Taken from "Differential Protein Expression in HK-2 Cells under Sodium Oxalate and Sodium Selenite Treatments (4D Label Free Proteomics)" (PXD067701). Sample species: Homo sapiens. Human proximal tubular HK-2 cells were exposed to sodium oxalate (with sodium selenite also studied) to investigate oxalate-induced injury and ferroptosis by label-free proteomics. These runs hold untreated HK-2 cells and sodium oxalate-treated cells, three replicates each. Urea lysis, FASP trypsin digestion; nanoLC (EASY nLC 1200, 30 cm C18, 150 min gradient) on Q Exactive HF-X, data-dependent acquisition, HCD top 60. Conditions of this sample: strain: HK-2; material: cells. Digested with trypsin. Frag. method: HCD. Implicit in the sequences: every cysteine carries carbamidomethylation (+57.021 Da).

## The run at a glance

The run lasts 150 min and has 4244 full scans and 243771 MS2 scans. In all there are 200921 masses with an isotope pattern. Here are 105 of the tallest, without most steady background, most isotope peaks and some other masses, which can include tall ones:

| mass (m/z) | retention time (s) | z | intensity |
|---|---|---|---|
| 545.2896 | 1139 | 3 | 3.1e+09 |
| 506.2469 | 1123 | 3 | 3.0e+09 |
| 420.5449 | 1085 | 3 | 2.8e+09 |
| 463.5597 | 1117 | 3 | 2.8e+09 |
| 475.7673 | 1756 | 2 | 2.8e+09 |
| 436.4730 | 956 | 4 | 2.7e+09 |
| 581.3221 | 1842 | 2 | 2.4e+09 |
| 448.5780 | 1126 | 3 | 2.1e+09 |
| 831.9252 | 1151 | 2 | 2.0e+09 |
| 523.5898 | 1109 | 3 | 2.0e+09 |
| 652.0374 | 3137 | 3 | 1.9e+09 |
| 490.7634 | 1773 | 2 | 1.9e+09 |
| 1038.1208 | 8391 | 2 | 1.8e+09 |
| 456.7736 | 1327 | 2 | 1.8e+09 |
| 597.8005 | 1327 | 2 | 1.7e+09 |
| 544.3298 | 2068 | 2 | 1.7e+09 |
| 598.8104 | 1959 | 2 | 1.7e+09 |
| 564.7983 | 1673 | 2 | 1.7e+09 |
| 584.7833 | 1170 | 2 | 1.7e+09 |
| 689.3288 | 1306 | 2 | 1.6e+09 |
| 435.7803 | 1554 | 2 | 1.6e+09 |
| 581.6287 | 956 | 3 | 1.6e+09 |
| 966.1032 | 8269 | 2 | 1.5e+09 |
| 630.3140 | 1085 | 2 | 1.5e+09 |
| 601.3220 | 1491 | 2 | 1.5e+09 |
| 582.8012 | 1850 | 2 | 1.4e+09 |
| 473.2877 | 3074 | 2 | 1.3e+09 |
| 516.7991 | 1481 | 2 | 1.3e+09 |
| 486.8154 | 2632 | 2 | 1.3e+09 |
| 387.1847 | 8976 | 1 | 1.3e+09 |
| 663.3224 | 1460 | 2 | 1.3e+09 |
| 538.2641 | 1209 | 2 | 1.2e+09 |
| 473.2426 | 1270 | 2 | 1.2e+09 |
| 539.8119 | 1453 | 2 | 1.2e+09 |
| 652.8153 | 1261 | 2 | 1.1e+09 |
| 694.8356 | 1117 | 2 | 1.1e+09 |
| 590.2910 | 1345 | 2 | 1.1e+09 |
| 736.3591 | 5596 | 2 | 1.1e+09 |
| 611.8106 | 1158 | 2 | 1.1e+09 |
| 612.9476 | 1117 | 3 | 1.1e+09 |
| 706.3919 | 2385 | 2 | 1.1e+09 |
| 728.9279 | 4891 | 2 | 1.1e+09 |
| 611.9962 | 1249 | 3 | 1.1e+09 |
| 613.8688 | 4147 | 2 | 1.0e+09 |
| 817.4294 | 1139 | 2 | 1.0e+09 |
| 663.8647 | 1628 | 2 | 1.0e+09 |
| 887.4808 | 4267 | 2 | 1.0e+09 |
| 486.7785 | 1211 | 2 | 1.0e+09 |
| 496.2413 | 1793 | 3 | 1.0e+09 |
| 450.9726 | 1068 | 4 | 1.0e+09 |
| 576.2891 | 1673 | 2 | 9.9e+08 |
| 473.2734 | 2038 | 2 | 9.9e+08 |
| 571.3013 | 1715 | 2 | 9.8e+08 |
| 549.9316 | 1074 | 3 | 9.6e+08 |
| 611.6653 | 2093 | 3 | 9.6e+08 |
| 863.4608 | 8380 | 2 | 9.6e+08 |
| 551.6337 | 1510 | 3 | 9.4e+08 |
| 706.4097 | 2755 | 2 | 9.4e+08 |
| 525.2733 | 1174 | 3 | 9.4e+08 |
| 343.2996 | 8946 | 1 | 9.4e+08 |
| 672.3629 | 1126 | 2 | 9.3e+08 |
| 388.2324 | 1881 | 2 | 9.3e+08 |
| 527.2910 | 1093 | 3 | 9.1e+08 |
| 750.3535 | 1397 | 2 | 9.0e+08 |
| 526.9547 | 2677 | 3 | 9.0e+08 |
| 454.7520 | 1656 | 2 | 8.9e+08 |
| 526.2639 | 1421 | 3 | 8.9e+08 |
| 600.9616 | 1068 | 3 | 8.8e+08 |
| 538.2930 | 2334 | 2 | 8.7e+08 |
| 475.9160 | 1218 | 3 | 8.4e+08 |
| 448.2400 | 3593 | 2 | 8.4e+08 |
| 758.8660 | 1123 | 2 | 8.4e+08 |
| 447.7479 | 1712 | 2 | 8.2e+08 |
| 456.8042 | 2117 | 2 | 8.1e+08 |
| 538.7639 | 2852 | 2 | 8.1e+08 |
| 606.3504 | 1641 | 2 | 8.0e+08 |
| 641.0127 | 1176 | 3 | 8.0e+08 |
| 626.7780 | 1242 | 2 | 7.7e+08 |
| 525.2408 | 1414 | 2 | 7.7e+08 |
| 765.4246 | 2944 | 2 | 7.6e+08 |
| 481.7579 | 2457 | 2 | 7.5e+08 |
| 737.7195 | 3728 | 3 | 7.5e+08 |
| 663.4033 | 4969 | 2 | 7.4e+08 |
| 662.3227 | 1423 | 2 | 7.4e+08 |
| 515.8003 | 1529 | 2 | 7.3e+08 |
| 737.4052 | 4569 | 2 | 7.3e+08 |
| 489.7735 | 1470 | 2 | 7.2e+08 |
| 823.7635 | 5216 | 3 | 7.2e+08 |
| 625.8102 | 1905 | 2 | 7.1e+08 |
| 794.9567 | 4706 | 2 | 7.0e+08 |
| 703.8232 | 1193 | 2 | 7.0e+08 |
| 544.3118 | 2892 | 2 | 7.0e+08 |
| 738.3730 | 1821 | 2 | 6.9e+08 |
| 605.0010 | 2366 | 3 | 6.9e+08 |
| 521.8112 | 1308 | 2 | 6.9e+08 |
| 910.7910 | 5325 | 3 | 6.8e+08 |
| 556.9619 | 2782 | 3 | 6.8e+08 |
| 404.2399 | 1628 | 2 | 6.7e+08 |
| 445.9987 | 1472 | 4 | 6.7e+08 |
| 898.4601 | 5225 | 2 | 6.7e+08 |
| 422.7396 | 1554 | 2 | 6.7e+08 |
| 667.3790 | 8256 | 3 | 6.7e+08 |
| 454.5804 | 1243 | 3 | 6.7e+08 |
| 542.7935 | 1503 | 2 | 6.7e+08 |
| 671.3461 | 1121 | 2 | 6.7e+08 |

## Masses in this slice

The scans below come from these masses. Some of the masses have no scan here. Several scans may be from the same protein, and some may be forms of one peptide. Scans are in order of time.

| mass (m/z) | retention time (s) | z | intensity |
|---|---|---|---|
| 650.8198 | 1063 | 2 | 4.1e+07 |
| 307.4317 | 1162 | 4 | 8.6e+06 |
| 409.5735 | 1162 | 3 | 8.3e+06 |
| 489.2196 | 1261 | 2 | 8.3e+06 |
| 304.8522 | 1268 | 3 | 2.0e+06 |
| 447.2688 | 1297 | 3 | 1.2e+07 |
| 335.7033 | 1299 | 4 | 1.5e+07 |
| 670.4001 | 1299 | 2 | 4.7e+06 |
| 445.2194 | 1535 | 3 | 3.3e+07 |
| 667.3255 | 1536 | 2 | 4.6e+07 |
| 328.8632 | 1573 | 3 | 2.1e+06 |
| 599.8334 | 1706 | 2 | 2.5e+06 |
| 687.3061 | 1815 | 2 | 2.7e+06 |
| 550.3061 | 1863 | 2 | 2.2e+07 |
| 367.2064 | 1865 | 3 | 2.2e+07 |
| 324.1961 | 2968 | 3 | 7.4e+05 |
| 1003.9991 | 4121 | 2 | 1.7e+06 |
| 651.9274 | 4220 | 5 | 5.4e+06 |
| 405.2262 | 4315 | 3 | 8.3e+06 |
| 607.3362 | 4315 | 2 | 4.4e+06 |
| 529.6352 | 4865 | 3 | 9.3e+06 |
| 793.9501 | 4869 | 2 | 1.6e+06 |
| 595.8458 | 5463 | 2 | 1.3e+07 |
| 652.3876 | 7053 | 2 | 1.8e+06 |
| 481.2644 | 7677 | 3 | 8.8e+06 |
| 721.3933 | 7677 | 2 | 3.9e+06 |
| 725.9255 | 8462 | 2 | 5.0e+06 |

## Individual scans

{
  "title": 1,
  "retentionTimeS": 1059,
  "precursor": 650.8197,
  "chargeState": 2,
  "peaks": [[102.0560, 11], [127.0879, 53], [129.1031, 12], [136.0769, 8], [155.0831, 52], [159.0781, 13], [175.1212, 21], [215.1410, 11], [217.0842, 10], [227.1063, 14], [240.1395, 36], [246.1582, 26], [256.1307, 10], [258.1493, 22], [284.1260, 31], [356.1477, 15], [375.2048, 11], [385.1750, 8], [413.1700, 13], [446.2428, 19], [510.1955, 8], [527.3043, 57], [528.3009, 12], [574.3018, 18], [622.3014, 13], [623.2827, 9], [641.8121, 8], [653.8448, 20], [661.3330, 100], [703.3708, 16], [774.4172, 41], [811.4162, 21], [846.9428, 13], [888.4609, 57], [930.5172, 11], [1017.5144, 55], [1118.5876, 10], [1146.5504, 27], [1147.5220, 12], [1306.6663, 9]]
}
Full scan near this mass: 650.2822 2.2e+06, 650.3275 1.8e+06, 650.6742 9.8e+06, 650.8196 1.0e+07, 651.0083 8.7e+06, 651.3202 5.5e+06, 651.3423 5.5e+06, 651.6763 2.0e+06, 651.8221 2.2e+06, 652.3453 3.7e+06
Peptide matches:
* GPEENLSQAEAR | 0.99
Ion assignments: 102.0560: immonium E | 127.0879: a2 | 155.0831: b2 | 175.1212: y1 | 227.1063: int PE | 246.1582: y2 | 256.1307: a3 | 284.1260: b3 | 356.1477: int PEE | 375.2048: y3 | 385.1750: a4 | 413.1700: b4 | 446.2428: y4 | 510.1955: b5-NH3 | 574.3018: y5 | 622.3014: y11++ | 623.2827: b6-NH3 | 641.8121: parent-H2O++ | 661.3330: y6 | 774.4172: y7 | 888.4609: y8 | 1017.5144: y9 | 1146.5504: y10

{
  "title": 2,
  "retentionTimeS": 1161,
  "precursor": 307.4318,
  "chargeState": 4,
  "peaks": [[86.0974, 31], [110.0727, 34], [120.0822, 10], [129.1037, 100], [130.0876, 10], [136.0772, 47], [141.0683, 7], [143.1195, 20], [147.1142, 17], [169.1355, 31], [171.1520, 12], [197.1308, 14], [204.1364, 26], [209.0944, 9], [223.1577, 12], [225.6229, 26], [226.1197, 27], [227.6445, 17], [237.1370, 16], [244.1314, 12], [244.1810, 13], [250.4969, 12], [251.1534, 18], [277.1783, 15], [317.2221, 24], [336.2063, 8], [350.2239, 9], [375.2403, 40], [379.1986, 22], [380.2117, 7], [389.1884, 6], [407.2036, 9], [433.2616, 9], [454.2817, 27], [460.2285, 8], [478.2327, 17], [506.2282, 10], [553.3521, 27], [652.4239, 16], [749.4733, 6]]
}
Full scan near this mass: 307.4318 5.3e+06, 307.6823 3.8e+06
Peptide matches:
* ADKYPVVHIGK | 0.99
Ion assignments: 86.0974: immonium L/I | 110.0727: immonium H | 129.1037: y1-H2O | 130.0876: y1-NH3 | 136.0772: immonium Y | 147.1142: y1 | 169.1355: int PV-CO | 197.1308: int PV | 204.1364: y2 | 223.1577: int HI-CO | 227.6445: y4++ | 237.1370: int VH | 244.1314: int DK | 250.4969: y7+++ | 251.1534: int HI | 277.1783: y5++ | 317.2221: y3 | 336.2063: int VVH | 350.2239: int VHI | 375.2403: y7++ | 433.2616: int PVVH | 454.2817: y4 | 460.2285: b4-H2O | 478.2327: b4 | 553.3521: y5 | 652.4239: y6 | 749.4733: y7

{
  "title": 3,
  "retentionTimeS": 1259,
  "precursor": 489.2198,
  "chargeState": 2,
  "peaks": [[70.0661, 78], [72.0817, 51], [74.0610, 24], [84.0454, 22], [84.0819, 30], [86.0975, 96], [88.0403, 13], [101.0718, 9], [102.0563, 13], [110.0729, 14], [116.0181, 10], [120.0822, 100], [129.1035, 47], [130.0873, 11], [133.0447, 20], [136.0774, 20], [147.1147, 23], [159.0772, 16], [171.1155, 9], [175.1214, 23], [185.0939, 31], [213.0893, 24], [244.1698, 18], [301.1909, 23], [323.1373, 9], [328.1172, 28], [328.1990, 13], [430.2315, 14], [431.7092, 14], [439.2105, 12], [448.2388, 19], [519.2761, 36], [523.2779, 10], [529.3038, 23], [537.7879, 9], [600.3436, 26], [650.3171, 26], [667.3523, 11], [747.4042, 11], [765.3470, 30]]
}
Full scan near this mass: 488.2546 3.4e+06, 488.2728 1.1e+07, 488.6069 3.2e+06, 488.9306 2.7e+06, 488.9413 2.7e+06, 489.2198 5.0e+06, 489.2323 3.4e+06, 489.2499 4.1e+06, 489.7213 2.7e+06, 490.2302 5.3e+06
Peptide matches:
* DPDMALCR | 0.99
Ion assignments: 70.0661: immonium P | 86.0975: immonium L/I | 88.0403: a1 | 133.0447: immonium C(cam) | 175.1214: y1 | 185.0939: a2 | 213.0893: b2 | 328.1172: b3 | 448.2388: y3 | 519.2761: y4 | 650.3171: y5 | 765.3470: y6

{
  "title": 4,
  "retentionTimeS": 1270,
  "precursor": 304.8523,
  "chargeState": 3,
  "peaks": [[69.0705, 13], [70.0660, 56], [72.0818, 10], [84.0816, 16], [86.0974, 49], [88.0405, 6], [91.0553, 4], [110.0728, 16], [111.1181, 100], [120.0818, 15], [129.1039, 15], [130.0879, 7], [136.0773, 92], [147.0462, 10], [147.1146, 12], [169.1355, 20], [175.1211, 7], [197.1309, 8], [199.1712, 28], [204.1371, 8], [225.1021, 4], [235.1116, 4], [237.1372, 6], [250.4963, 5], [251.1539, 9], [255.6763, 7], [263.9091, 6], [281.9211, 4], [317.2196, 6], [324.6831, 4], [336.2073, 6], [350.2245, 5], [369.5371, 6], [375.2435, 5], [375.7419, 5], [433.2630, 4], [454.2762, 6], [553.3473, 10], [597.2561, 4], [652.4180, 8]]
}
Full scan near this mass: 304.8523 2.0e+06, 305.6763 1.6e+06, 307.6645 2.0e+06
Against scan 2, this peptide measures about 314.16 Da lighter. The peaks in common include scan 2's y1, y2, y3, y4, y5, y6, y7++ and y7+++.
Peptide matches:
* YPVVHIGK | 0.99
Ion assignments: 70.0660: immonium P | 72.0818: immonium V | 84.0816: immonium K-NH3 | 86.0974: immonium L/I | 110.0728: immonium H | 129.1039: y1-H2O | 130.0879: y1-NH3 | 136.0773: immonium Y | 147.1146: y1 | 169.1355: int PV-CO | 197.1309: int PV | 204.1371: y2 | 237.1372: int VH | 250.4963: y7+++ | 251.1539: int HI | 317.2196: y3 | 336.2073: int VVH | 375.2435: y7++ | 454.2762: y4 | 553.3473: y5 | 652.4180: y6

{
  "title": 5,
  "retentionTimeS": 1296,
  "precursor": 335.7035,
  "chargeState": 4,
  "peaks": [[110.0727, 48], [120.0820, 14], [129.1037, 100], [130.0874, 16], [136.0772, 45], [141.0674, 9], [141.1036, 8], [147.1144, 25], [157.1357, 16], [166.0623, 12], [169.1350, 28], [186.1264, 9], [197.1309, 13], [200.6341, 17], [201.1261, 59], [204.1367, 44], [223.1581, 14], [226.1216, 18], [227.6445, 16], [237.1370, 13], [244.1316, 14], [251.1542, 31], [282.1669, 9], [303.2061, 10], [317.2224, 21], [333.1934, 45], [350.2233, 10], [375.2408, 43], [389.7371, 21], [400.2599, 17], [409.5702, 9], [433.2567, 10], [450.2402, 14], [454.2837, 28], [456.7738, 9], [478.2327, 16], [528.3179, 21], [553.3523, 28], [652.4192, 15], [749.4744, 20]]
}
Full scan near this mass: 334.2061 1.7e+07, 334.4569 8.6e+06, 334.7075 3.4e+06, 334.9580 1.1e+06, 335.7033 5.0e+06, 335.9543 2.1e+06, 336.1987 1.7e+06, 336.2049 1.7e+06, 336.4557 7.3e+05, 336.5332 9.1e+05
Against scan 2, this peptide measures about 113.09 Da heavier. The peaks in common include that scan's y2, y3, y4, y4++, y5, y6, y7 and y7++.
Peptide matches:
* LADKYPVVHIGK | 0.99
Ion assignments: 110.0727: immonium H | 129.1037: y1-H2O | 130.0874: y1-NH3 | 136.0772: immonium Y | 147.1144: y1 | 157.1357: a2 | 169.1350: int PV-CO | 186.1264: y2-H2O | 197.1309: int PV | 204.1367: y2 | 223.1581: int HI-CO | 227.6445: y4++ | 237.1370: int VH | 244.1316: int DK | 251.1542: int HI | 317.2224: y3 | 350.2233: int VHI | 375.2408: y7++ | 409.5702: y11+++ | 454.2837: y4 | 456.7738: y8++ | 478.2327: int ADKY | 553.3523: y5 | 652.4192: y6 | 749.4744: y7

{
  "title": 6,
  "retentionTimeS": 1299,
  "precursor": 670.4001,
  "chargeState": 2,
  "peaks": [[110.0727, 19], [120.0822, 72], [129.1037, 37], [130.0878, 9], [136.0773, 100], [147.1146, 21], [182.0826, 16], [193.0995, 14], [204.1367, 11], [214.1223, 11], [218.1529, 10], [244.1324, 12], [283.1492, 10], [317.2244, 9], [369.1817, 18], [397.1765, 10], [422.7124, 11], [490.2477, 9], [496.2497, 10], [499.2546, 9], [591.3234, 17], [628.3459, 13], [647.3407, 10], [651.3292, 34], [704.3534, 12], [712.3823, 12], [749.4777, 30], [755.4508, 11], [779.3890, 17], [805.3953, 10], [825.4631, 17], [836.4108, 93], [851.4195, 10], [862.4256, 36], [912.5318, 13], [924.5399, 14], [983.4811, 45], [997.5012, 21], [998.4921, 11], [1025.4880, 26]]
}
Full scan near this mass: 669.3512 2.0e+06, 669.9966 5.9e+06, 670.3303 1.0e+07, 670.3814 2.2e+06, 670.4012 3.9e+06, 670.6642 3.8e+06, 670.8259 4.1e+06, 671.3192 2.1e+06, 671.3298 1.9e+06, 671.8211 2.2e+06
Same neutral mass as scan 5, in a different charge state and at about the same time. Recurring here: that scan's y1, y2, y3 and y7.
Peptide matches:
* LADKYPVVHIGK | 0.90
Ion assignments: 110.0727: immonium H | 129.1037: y1-H2O | 130.0878: y1-NH3 | 136.0773: immonium Y | 147.1146: y1 | 204.1367: y2 | 317.2244: y3 | 591.3234: b5 | 749.4777: y7 | 912.5318: y8

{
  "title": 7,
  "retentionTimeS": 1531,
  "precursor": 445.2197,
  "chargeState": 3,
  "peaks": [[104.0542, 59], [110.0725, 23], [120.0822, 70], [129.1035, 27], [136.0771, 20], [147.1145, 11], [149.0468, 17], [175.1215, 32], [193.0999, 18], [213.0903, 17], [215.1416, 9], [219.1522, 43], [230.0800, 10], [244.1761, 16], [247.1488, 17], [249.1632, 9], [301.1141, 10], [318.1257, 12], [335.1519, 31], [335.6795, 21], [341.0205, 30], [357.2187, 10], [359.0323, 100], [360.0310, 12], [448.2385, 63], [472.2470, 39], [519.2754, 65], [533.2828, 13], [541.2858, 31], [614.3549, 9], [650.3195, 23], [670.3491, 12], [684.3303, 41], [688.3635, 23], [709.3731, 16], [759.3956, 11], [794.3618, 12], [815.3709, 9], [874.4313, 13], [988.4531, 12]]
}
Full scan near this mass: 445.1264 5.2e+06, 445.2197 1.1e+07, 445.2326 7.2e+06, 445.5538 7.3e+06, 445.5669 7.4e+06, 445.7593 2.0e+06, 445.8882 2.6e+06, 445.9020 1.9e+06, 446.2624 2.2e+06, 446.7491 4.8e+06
Against scan 3, this peptide measures about 356.21 Da heavier. The peaks in common include scan 3's y1, y3, y4 and y5. Shifted by that mass: scan 3's b3 to 684.3303 (b6 here).
Peptide matches:
* DKLDPDMALCR | 0.99
Ion assignments: 104.0542: immonium M | 175.1215: y1 | 318.1257: y2-NH3 | 335.1519: y2 | 357.2187: b3 | 448.2385: y3 | 472.2470: b4 | 519.2754: y4 | 650.3195: y5 | 684.3303: b6 | 815.3709: b7

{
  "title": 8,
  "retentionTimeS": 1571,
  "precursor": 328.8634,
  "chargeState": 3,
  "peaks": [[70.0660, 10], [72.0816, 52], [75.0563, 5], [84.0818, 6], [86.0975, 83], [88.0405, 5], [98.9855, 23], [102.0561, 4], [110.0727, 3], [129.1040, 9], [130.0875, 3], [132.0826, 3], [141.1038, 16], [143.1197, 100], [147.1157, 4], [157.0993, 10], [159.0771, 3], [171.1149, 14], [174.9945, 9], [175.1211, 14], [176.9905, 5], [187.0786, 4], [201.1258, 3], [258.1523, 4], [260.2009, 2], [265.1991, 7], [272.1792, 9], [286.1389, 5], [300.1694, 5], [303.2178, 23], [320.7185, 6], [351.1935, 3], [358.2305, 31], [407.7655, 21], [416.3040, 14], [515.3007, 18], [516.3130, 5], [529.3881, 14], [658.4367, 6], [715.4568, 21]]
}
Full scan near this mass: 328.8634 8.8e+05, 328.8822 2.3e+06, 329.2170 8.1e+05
Peptide matches:
* GILWPDKR | 0.98
Ion assignments: 70.0660: immonium P | 84.0818: immonium K-NH3 | 86.0975: immonium L/I | 88.0405: immonium D | 143.1197: a2 | 171.1149: b2 | 175.1211: y1 | 258.1523: y4++ | 303.2178: y2 | 351.1935: y5++ | 515.3007: y4

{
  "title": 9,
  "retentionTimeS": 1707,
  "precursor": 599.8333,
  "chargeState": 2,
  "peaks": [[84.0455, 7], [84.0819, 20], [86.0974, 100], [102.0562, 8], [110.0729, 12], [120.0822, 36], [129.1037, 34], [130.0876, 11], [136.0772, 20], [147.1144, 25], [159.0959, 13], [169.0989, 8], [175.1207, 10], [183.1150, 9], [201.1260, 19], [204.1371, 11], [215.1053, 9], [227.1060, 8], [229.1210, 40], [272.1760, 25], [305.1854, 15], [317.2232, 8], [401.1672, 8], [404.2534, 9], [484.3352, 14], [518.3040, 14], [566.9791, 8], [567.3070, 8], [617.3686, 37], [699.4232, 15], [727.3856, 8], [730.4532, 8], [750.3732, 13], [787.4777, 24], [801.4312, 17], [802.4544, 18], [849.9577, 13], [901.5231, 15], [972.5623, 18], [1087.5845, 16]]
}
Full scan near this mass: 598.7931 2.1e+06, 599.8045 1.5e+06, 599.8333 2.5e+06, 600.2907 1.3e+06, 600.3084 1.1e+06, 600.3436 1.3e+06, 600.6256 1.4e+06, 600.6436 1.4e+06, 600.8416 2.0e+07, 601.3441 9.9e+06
Peptide matches:
* VDADVVLTNPR | 0.75
* other | 0.25
Ion assignments: 86.0974: immonium L/I | 175.1207: y1 | 215.1053: b2 | 272.1760: y2 | 401.1672: b4 | 699.4232: y6

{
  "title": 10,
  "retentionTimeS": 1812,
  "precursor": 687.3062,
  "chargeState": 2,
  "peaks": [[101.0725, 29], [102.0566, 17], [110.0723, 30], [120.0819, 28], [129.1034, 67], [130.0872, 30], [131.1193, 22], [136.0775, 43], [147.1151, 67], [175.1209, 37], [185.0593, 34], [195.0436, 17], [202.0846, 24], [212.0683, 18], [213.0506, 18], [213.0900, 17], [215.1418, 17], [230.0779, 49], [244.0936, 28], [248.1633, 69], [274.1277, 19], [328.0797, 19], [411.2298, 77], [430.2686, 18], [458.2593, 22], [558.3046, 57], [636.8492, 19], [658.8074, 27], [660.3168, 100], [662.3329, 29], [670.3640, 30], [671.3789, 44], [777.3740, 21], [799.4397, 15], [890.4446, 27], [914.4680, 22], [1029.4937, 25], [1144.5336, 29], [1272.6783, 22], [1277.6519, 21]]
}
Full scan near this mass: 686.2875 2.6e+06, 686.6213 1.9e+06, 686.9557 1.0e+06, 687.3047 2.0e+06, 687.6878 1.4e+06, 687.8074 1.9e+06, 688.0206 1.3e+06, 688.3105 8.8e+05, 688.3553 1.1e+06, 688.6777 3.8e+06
Peptide matches:
* DNDDDQLFYTK | 0.99
Ion assignments: 101.0725: immonium Q | 120.0819: immonium F | 129.1034: y1-H2O | 130.0872: y1-NH3 | 136.0775: immonium Y | 147.1151: y1 | 202.0846: a2 | 212.0683: b2-H2O | 213.0506: b2-NH3 | 230.0779: b2 | 244.0936: int DQ | 248.1633: y2 | 328.0797: b3-NH3 | 411.2298: y3 | 558.3046: y4 | 671.3789: y5 | 799.4397: y6 | 914.4680: y7 | 1029.4937: y8 | 1144.5336: y9

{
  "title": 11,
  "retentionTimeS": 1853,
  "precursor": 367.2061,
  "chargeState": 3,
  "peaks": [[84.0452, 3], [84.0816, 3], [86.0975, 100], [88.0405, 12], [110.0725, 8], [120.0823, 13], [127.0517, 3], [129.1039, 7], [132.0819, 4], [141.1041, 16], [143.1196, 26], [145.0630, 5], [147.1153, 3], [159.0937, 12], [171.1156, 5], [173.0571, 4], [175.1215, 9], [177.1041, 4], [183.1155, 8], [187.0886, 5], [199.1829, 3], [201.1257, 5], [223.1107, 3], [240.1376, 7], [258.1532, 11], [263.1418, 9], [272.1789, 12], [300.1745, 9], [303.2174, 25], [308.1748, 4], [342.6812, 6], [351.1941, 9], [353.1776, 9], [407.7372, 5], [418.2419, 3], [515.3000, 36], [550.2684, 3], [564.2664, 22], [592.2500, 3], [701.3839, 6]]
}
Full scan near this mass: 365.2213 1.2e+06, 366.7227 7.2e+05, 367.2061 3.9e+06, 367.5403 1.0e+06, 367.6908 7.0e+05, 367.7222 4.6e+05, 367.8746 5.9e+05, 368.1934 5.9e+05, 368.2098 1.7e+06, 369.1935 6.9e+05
Relative to scan 8, this peptide measures about 115.03 Da heavier. Shared peaks include scan 8's y1, y2, y4, y4++ and y5++.
Peptide matches:
* DGILWPDKR | 0.99
Ion assignments: 84.0816: immonium K-NH3 | 86.0975: immonium L/I | 88.0405: a1 | 143.1196: int GI-CO | 145.0630: a2 | 159.0937: immonium W | 171.1156: int GI | 173.0571: b2 | 175.1215: y1 | 258.1532: y4++ | 272.1789: int LW-CO | 300.1745: int LW | 303.2174: y2 | 342.6812: y5-NH3++ | 351.1941: y5++ | 407.7372: y6++ | 418.2419: y3 | 515.3000: y4 | 701.3839: y5

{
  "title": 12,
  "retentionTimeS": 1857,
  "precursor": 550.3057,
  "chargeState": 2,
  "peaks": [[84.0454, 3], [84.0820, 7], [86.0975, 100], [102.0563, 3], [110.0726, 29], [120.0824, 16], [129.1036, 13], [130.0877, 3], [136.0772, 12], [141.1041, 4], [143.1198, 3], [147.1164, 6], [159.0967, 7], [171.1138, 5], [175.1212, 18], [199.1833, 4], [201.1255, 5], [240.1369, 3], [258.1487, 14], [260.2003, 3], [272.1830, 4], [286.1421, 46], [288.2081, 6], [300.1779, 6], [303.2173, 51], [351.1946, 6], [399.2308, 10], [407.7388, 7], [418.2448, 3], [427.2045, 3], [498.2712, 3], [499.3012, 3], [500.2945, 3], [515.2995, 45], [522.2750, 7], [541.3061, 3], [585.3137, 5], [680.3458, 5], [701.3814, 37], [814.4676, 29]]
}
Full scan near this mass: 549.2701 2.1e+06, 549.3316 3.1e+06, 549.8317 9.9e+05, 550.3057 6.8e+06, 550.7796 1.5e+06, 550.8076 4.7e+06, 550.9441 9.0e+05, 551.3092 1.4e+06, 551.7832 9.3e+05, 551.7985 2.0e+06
Same neutral mass as scan 11, in a different charge state and at about the same time. Recurring here: that scan's y1, y2, y3, y4, y5, y5++ and y6++.
Peptide matches:
* DGILWPDKR | 0.99
Ion assignments: 84.0820: immonium K-NH3 | 86.0975: immonium L/I | 143.1198: int GI-CO | 171.1138: int GI | 175.1212: y1 | 286.1421: b3 | 303.2173: y2 | 351.1946: y5++ | 399.2308: b4 | 407.7388: y6++ | 418.2448: y3 | 498.2712: y4-NH3 | 515.2995: y4 | 541.3061: parent-H2O++ | 585.3137: b5 | 701.3814: y5 | 814.4676: y6

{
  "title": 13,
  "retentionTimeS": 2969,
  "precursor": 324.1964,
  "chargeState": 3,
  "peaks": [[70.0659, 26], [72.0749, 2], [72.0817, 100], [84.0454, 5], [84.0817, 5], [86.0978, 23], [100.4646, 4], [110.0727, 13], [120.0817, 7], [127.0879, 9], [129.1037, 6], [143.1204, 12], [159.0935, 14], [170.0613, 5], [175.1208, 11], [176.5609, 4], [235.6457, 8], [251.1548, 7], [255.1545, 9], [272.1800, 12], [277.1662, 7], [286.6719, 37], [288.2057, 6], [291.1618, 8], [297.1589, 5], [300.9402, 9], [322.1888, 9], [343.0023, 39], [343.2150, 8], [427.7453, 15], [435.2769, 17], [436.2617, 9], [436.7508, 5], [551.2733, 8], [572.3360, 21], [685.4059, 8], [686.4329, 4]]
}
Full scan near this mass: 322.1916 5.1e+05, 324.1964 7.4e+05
Peptide matches:
* VWLHFIR | 0.99
Ion assignments: 72.0817: immonium V | 86.0978: immonium L/I | 110.0727: immonium H | 120.0817: immonium F | 159.0935: immonium W | 175.1208: y1 | 251.1548: int LH | 286.6719: y4++ | 288.2057: y2 | 343.2150: y5++ | 427.7453: y6-NH3++ | 435.2769: y3 | 572.3360: y4

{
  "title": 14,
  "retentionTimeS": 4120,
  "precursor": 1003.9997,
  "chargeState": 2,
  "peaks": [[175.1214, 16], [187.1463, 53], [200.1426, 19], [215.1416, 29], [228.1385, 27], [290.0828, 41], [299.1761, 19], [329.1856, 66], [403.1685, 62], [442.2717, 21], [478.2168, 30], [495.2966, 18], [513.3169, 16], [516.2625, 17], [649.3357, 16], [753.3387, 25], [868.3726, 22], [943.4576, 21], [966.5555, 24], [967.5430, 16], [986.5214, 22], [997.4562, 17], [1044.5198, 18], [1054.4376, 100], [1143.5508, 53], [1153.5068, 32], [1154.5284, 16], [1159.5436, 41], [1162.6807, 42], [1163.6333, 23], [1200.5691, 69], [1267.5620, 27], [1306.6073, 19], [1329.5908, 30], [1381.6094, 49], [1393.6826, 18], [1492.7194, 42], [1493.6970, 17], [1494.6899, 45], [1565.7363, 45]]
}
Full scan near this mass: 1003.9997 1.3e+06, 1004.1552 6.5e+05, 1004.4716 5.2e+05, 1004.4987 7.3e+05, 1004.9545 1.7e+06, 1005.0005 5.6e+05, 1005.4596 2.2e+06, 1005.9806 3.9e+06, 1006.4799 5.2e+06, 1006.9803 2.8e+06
Peptide matches:
* TINIALNNVGEDFQGGGCK | 0.99
Ion assignments: 187.1463: a2 | 215.1416: b2 | 299.1761: int NIA | 329.1856: b3 | 442.2717: b4 | 478.2168: y5 | 495.2966: b5-H2O | 753.3387: y7 | 868.3726: y8 | 1054.4376: y10 | 1153.5068: y11 | 1267.5620: y12 | 1381.6094: y13 | 1494.6899: y14

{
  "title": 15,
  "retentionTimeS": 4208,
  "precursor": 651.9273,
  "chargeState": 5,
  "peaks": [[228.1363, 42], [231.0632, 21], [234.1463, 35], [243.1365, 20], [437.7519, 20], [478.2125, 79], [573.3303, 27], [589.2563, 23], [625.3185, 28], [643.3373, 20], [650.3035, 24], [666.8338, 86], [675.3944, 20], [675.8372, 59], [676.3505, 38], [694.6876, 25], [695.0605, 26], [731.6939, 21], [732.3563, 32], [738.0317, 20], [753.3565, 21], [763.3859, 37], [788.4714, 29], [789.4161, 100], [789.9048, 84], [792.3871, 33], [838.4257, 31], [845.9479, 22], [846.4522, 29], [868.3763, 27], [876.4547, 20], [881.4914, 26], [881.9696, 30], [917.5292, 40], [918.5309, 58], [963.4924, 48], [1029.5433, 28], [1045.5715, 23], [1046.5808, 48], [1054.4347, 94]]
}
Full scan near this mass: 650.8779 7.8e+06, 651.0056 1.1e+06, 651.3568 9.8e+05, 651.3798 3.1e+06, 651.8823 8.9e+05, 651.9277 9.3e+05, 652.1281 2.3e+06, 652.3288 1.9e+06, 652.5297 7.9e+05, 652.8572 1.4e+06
Against scan 14, the neutral mass is about 1248.62 Da heavier. Shared peaks include scan 14's y5, y7, y8 and y10.
Peptide matches:
* SLRPHHDASTFTINIALNNVGEDFQGGGCK | 0.60
* other | 0.40
Ion assignments: 478.2125: y5 | 573.3303: b5-H2O | 589.2563: y6-NH3 | 625.3185: b11++ | 666.8338: b12-H2O++ | 675.8372: b12++ | 753.3565: y7 | 789.4161: b14++ | 845.9479: b15++ | 846.4522: b15++ 13C | 868.3763: y8 | 1054.4347: y10

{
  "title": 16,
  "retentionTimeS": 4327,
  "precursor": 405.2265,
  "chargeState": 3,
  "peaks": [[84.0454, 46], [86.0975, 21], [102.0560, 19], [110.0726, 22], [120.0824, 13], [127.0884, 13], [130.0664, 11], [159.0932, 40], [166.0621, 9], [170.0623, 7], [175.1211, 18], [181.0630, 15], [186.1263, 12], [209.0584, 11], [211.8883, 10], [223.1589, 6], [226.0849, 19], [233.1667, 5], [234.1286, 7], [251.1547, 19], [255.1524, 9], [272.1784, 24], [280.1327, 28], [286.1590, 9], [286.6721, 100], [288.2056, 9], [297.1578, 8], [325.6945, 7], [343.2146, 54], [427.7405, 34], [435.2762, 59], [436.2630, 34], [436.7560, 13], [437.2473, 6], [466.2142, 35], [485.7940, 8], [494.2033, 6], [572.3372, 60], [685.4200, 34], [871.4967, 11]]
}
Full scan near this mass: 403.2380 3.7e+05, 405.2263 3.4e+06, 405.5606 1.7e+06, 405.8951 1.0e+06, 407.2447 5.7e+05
Relative to scan 13, the neutral mass is about 243.09 Da heavier. Recurring here: scan 13's y1, y2, y3, y4, y4++ and y5++.
Peptide matches:
* ENVWLHFIR | 0.99
Ion assignments: 84.0454: immonium E-H2O | 86.0975: immonium L/I | 102.0560: a1 | 110.0726: immonium H | 120.0824: immonium F | 159.0932: immonium W | 175.1211: y1 | 223.1589: int LH-CO | 226.0849: b2-H2O | 251.1547: int LH | 286.1590: int VW | 286.6721: y4++ | 288.2056: y2 | 343.2146: y5++ | 427.7405: y6-NH3++ | 435.2762: y3 | 485.7940: y7++ | 572.3372: y4 | 685.4200: y5 | 871.4967: y6

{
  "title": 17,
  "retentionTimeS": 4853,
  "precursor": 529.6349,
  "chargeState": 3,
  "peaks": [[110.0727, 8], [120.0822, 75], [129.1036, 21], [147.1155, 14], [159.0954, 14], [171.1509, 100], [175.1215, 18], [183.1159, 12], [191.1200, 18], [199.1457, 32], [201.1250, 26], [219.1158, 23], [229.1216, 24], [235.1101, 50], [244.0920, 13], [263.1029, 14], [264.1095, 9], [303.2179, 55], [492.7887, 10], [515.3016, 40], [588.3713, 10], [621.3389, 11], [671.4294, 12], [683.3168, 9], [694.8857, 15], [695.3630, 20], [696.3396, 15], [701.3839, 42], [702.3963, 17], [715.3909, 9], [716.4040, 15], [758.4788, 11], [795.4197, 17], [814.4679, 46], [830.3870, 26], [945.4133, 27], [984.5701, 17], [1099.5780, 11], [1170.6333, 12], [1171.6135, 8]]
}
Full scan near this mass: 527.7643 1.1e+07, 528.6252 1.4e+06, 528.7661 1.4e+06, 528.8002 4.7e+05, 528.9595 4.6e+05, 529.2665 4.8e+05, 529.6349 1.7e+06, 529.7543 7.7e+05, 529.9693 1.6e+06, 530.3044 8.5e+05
Relative to scan 12, the neutral mass is about 487.29 Da heavier. The peaks in common include that scan's y1, y2, y4, y5 and y6.
Peptide matches:
* VVFAADGILWPDKR | 0.99
Ion assignments: 120.0822: immonium F | 159.0954: immonium W | 171.1509: a2 | 175.1215: y1 | 191.1200: int FA-CO | 199.1457: b2 | 219.1158: int FA | 303.2179: y2 | 492.7887: y8++ | 515.3016: y4 | 621.3389: y11++ | 694.8857: y12++ | 701.3839: y5 | 814.4679: y6 | 984.5701: y8 | 1099.5780: y9 | 1170.6333: y10

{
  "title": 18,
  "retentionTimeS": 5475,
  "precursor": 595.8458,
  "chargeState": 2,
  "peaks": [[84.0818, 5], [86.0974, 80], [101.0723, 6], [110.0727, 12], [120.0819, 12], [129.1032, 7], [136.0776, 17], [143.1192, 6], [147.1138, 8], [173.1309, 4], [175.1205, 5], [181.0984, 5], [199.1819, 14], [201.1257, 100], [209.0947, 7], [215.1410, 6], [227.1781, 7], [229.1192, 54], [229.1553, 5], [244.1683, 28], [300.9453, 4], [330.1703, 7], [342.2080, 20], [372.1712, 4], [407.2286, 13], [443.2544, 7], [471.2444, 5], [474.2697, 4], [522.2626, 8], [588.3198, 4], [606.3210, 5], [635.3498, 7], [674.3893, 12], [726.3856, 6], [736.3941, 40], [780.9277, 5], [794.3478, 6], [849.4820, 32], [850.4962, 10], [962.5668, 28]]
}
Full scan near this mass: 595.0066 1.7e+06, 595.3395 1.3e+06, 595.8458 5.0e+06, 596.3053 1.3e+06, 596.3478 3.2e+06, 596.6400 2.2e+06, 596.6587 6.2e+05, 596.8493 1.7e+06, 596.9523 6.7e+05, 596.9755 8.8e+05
Peptide matches:
* DILLTLDYPK | 0.99
Ion assignments: 84.0818: immonium K-NH3 | 86.0974: immonium L/I | 129.1032: y1-H2O | 136.0776: immonium Y | 147.1138: y1 | 199.1819: int IL-CO | 201.1257: a2 | 215.1410: int LT | 227.1781: int IL | 229.1192: b2 | 244.1683: y2 | 330.1703: int TLD | 342.2080: b3 | 407.2286: y3 | 443.2544: int LTLD | 522.2626: y4 | 635.3498: y5 | 736.3941: y6 | 849.4820: y7 | 962.5668: y8

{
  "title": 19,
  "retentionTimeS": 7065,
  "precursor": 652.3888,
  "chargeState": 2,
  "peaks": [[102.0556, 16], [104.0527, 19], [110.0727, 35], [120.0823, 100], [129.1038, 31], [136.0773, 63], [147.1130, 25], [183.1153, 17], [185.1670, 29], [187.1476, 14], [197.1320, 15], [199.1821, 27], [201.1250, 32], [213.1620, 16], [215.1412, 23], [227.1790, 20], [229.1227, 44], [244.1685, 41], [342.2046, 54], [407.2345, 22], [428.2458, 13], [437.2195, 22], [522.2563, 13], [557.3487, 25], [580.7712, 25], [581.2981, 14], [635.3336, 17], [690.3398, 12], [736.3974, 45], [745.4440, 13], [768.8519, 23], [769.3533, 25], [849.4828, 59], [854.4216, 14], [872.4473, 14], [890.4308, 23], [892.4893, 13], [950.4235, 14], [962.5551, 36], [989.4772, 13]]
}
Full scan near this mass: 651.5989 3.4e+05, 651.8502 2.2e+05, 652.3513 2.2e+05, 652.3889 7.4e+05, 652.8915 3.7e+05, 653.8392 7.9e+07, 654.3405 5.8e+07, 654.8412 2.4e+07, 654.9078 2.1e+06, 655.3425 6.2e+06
Relative to scan 18, the neutral mass is about 113.09 Da heavier. Recurring here: that scan's y1, y2, y3, y4, y6, y7 and y8. Moved by the same mass: that scan's b2 to 342.2046 (b3 here).
Peptide matches:
* LDILLTLDYPK | 0.99
Ion assignments: 129.1038: y1-H2O | 136.0773: immonium Y | 147.1130: y1 | 187.1476: int LT-CO | 197.1320: int LT-H2O | 199.1821: int IL-CO | 201.1250: a2 | 215.1412: int LT | 227.1790: int IL | 229.1227: b2 | 244.1685: y2 | 342.2046: b3 | 407.2345: y3 | 522.2563: y4 | 635.3336: y5 | 736.3974: y6 | 849.4828: y7 | 962.5551: y8

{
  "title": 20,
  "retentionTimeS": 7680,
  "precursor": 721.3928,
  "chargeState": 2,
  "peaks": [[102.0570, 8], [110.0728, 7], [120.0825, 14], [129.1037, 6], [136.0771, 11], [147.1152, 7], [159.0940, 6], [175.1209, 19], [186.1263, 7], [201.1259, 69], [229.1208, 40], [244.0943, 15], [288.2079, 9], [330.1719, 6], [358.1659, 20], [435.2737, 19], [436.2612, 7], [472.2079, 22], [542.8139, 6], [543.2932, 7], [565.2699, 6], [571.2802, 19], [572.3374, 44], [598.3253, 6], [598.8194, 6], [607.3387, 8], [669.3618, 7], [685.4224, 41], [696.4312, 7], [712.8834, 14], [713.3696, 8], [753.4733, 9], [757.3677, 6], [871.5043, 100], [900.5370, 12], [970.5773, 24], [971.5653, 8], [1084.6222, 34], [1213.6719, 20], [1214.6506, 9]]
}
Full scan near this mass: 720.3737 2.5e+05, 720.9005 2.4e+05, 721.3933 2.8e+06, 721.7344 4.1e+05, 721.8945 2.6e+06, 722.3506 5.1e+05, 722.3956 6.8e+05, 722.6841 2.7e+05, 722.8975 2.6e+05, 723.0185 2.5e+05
Compared with scan 16, the neutral mass is about 228.11 Da heavier. Recurring here: scan 16's y1, y2, y3, y4, y5 and y6.
Peptide matches:
* DLENVWLHFIR | 0.99
Ion assignments: 102.0570: immonium E | 110.0728: immonium H | 120.0825: immonium F | 159.0940: immonium W | 175.1209: y1 | 201.1259: a2 | 229.1208: b2 | 244.0943: int EN | 288.2079: y2 | 330.1719: a3 | 358.1659: b3 | 435.2737: y3 | 436.2612: y6++ | 472.2079: b4 | 542.8139: y8++ | 571.2802: b5 | 572.3374: y4 | 598.3253: y9-H2O++ | 598.8194: y9-NH3++ | 607.3387: y9++ | 685.4224: y5 | 712.8834: parent-NH3++ | 757.3677: b6 | 871.5043: y6 | 970.5773: y7 | 1084.6222: y8 | 1213.6719: y9

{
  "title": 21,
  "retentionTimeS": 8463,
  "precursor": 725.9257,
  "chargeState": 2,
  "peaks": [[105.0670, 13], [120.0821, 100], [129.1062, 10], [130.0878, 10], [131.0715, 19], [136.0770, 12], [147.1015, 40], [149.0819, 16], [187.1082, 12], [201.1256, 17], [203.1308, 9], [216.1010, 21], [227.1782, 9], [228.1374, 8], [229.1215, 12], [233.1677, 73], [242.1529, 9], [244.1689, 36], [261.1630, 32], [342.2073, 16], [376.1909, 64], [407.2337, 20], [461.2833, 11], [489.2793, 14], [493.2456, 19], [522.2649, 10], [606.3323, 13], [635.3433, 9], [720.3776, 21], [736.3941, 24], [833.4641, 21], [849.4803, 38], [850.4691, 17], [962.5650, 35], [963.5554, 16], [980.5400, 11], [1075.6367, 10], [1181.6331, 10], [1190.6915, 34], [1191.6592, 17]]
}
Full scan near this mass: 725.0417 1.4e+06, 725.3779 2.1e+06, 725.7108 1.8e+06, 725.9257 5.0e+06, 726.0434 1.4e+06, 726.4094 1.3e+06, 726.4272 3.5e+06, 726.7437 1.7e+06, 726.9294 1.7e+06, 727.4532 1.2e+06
Compared with scan 19, this peptide measures about 147.07 Da heavier. Recurring here: scan 19's y2, y3, y4, y5, y6, y7 and y8. Moved by the same mass: scan 19's b2 to 376.1909 (b3 here), b3 to 489.2793 (b4 here).
Peptide matches:
* FLDILLTLDYPK | 0.99
Ion assignments: 120.0821: immonium F | 130.0878: y1-NH3 | 136.0770: immonium Y | 201.1256: int LD-CO | 227.1782: int IL | 229.1215: int LD | 233.1677: a2 | 244.1689: y2 | 261.1630: b2 | 342.2073: int LDI | 376.1909: b3 | 407.2337: y3 | 461.2833: a4 | 489.2793: b4 | 522.2649: y4 | 635.3433: y5 | 736.3941: y6 | 849.4803: y7 | 962.5650: y8 | 1075.6367: y9 | 1190.6915: y10

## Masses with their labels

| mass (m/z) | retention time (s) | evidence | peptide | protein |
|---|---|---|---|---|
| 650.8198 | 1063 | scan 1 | GPEENLSQAEAR | PLOD2 |
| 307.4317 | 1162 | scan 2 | ADKYPVVHIGK | PLOD2 |
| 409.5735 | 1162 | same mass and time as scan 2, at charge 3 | ADKYPVVHIGK | PLOD2 |
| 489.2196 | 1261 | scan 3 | DPDMALCR | PLOD2 |
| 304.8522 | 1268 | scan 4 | YPVVHIGK | PLOD2 |
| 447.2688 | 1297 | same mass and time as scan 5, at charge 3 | LADKYPVVHIGK | PLOD2 |
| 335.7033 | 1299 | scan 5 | LADKYPVVHIGK | PLOD2 |
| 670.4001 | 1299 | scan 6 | LADKYPVVHIGK | PLOD2 |
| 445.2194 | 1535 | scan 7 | DKLDPDMALCR | PLOD2 |
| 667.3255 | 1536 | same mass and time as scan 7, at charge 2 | DKLDPDMALCR | PLOD2 |
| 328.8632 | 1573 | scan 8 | GILWPDKR | PLOD2 |
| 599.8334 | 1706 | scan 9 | VDADVVLTNPR (uncertain) | PLOD2, if the peptide is right |
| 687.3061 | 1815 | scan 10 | DNDDDQLFYTK | PLOD2 |
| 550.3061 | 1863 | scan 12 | DGILWPDKR | PLOD2 |
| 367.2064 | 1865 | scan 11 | DGILWPDKR | PLOD2 |
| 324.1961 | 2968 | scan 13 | VWLHFIR | PLOD2 |
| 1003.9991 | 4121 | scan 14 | TINIALNNVGEDFQGGGCK | PLOD2 |
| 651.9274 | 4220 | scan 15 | SLRPHHDASTFTINIALNNVGEDFQGGGCK (uncertain) | PLOD2, if the peptide is right |
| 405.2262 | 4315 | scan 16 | ENVWLHFIR | PLOD2 |
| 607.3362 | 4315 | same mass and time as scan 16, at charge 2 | ENVWLHFIR | PLOD2 |
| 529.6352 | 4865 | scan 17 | VVFAADGILWPDKR | PLOD2 |
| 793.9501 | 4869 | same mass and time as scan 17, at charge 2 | VVFAADGILWPDKR | PLOD2 |
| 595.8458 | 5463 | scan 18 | DILLTLDYPK | PLOD2 |
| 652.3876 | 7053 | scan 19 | LDILLTLDYPK | PLOD2 |
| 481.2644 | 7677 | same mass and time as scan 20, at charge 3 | DLENVWLHFIR | PLOD2 |
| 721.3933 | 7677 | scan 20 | DLENVWLHFIR | PLOD2 |
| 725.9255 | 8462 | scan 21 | FLDILLTLDYPK | PLOD2 |

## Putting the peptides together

- Scans 1, 2, 3, 4, 5, 6, 7, 8, 10, 11, 12, 13, 14, 16, 17, 18, 19, 20 and 21: 17 peptides of Procollagen-lysine,2-oxoglutarate 5-dioxygenase 2 (PLOD2, O00469). These scans cover residues 136-161, 187-197, 314-325, 361-372, 485-495, 617-627 and 673-691 of its 737 residues. Scans 9 and 15 may belong here too.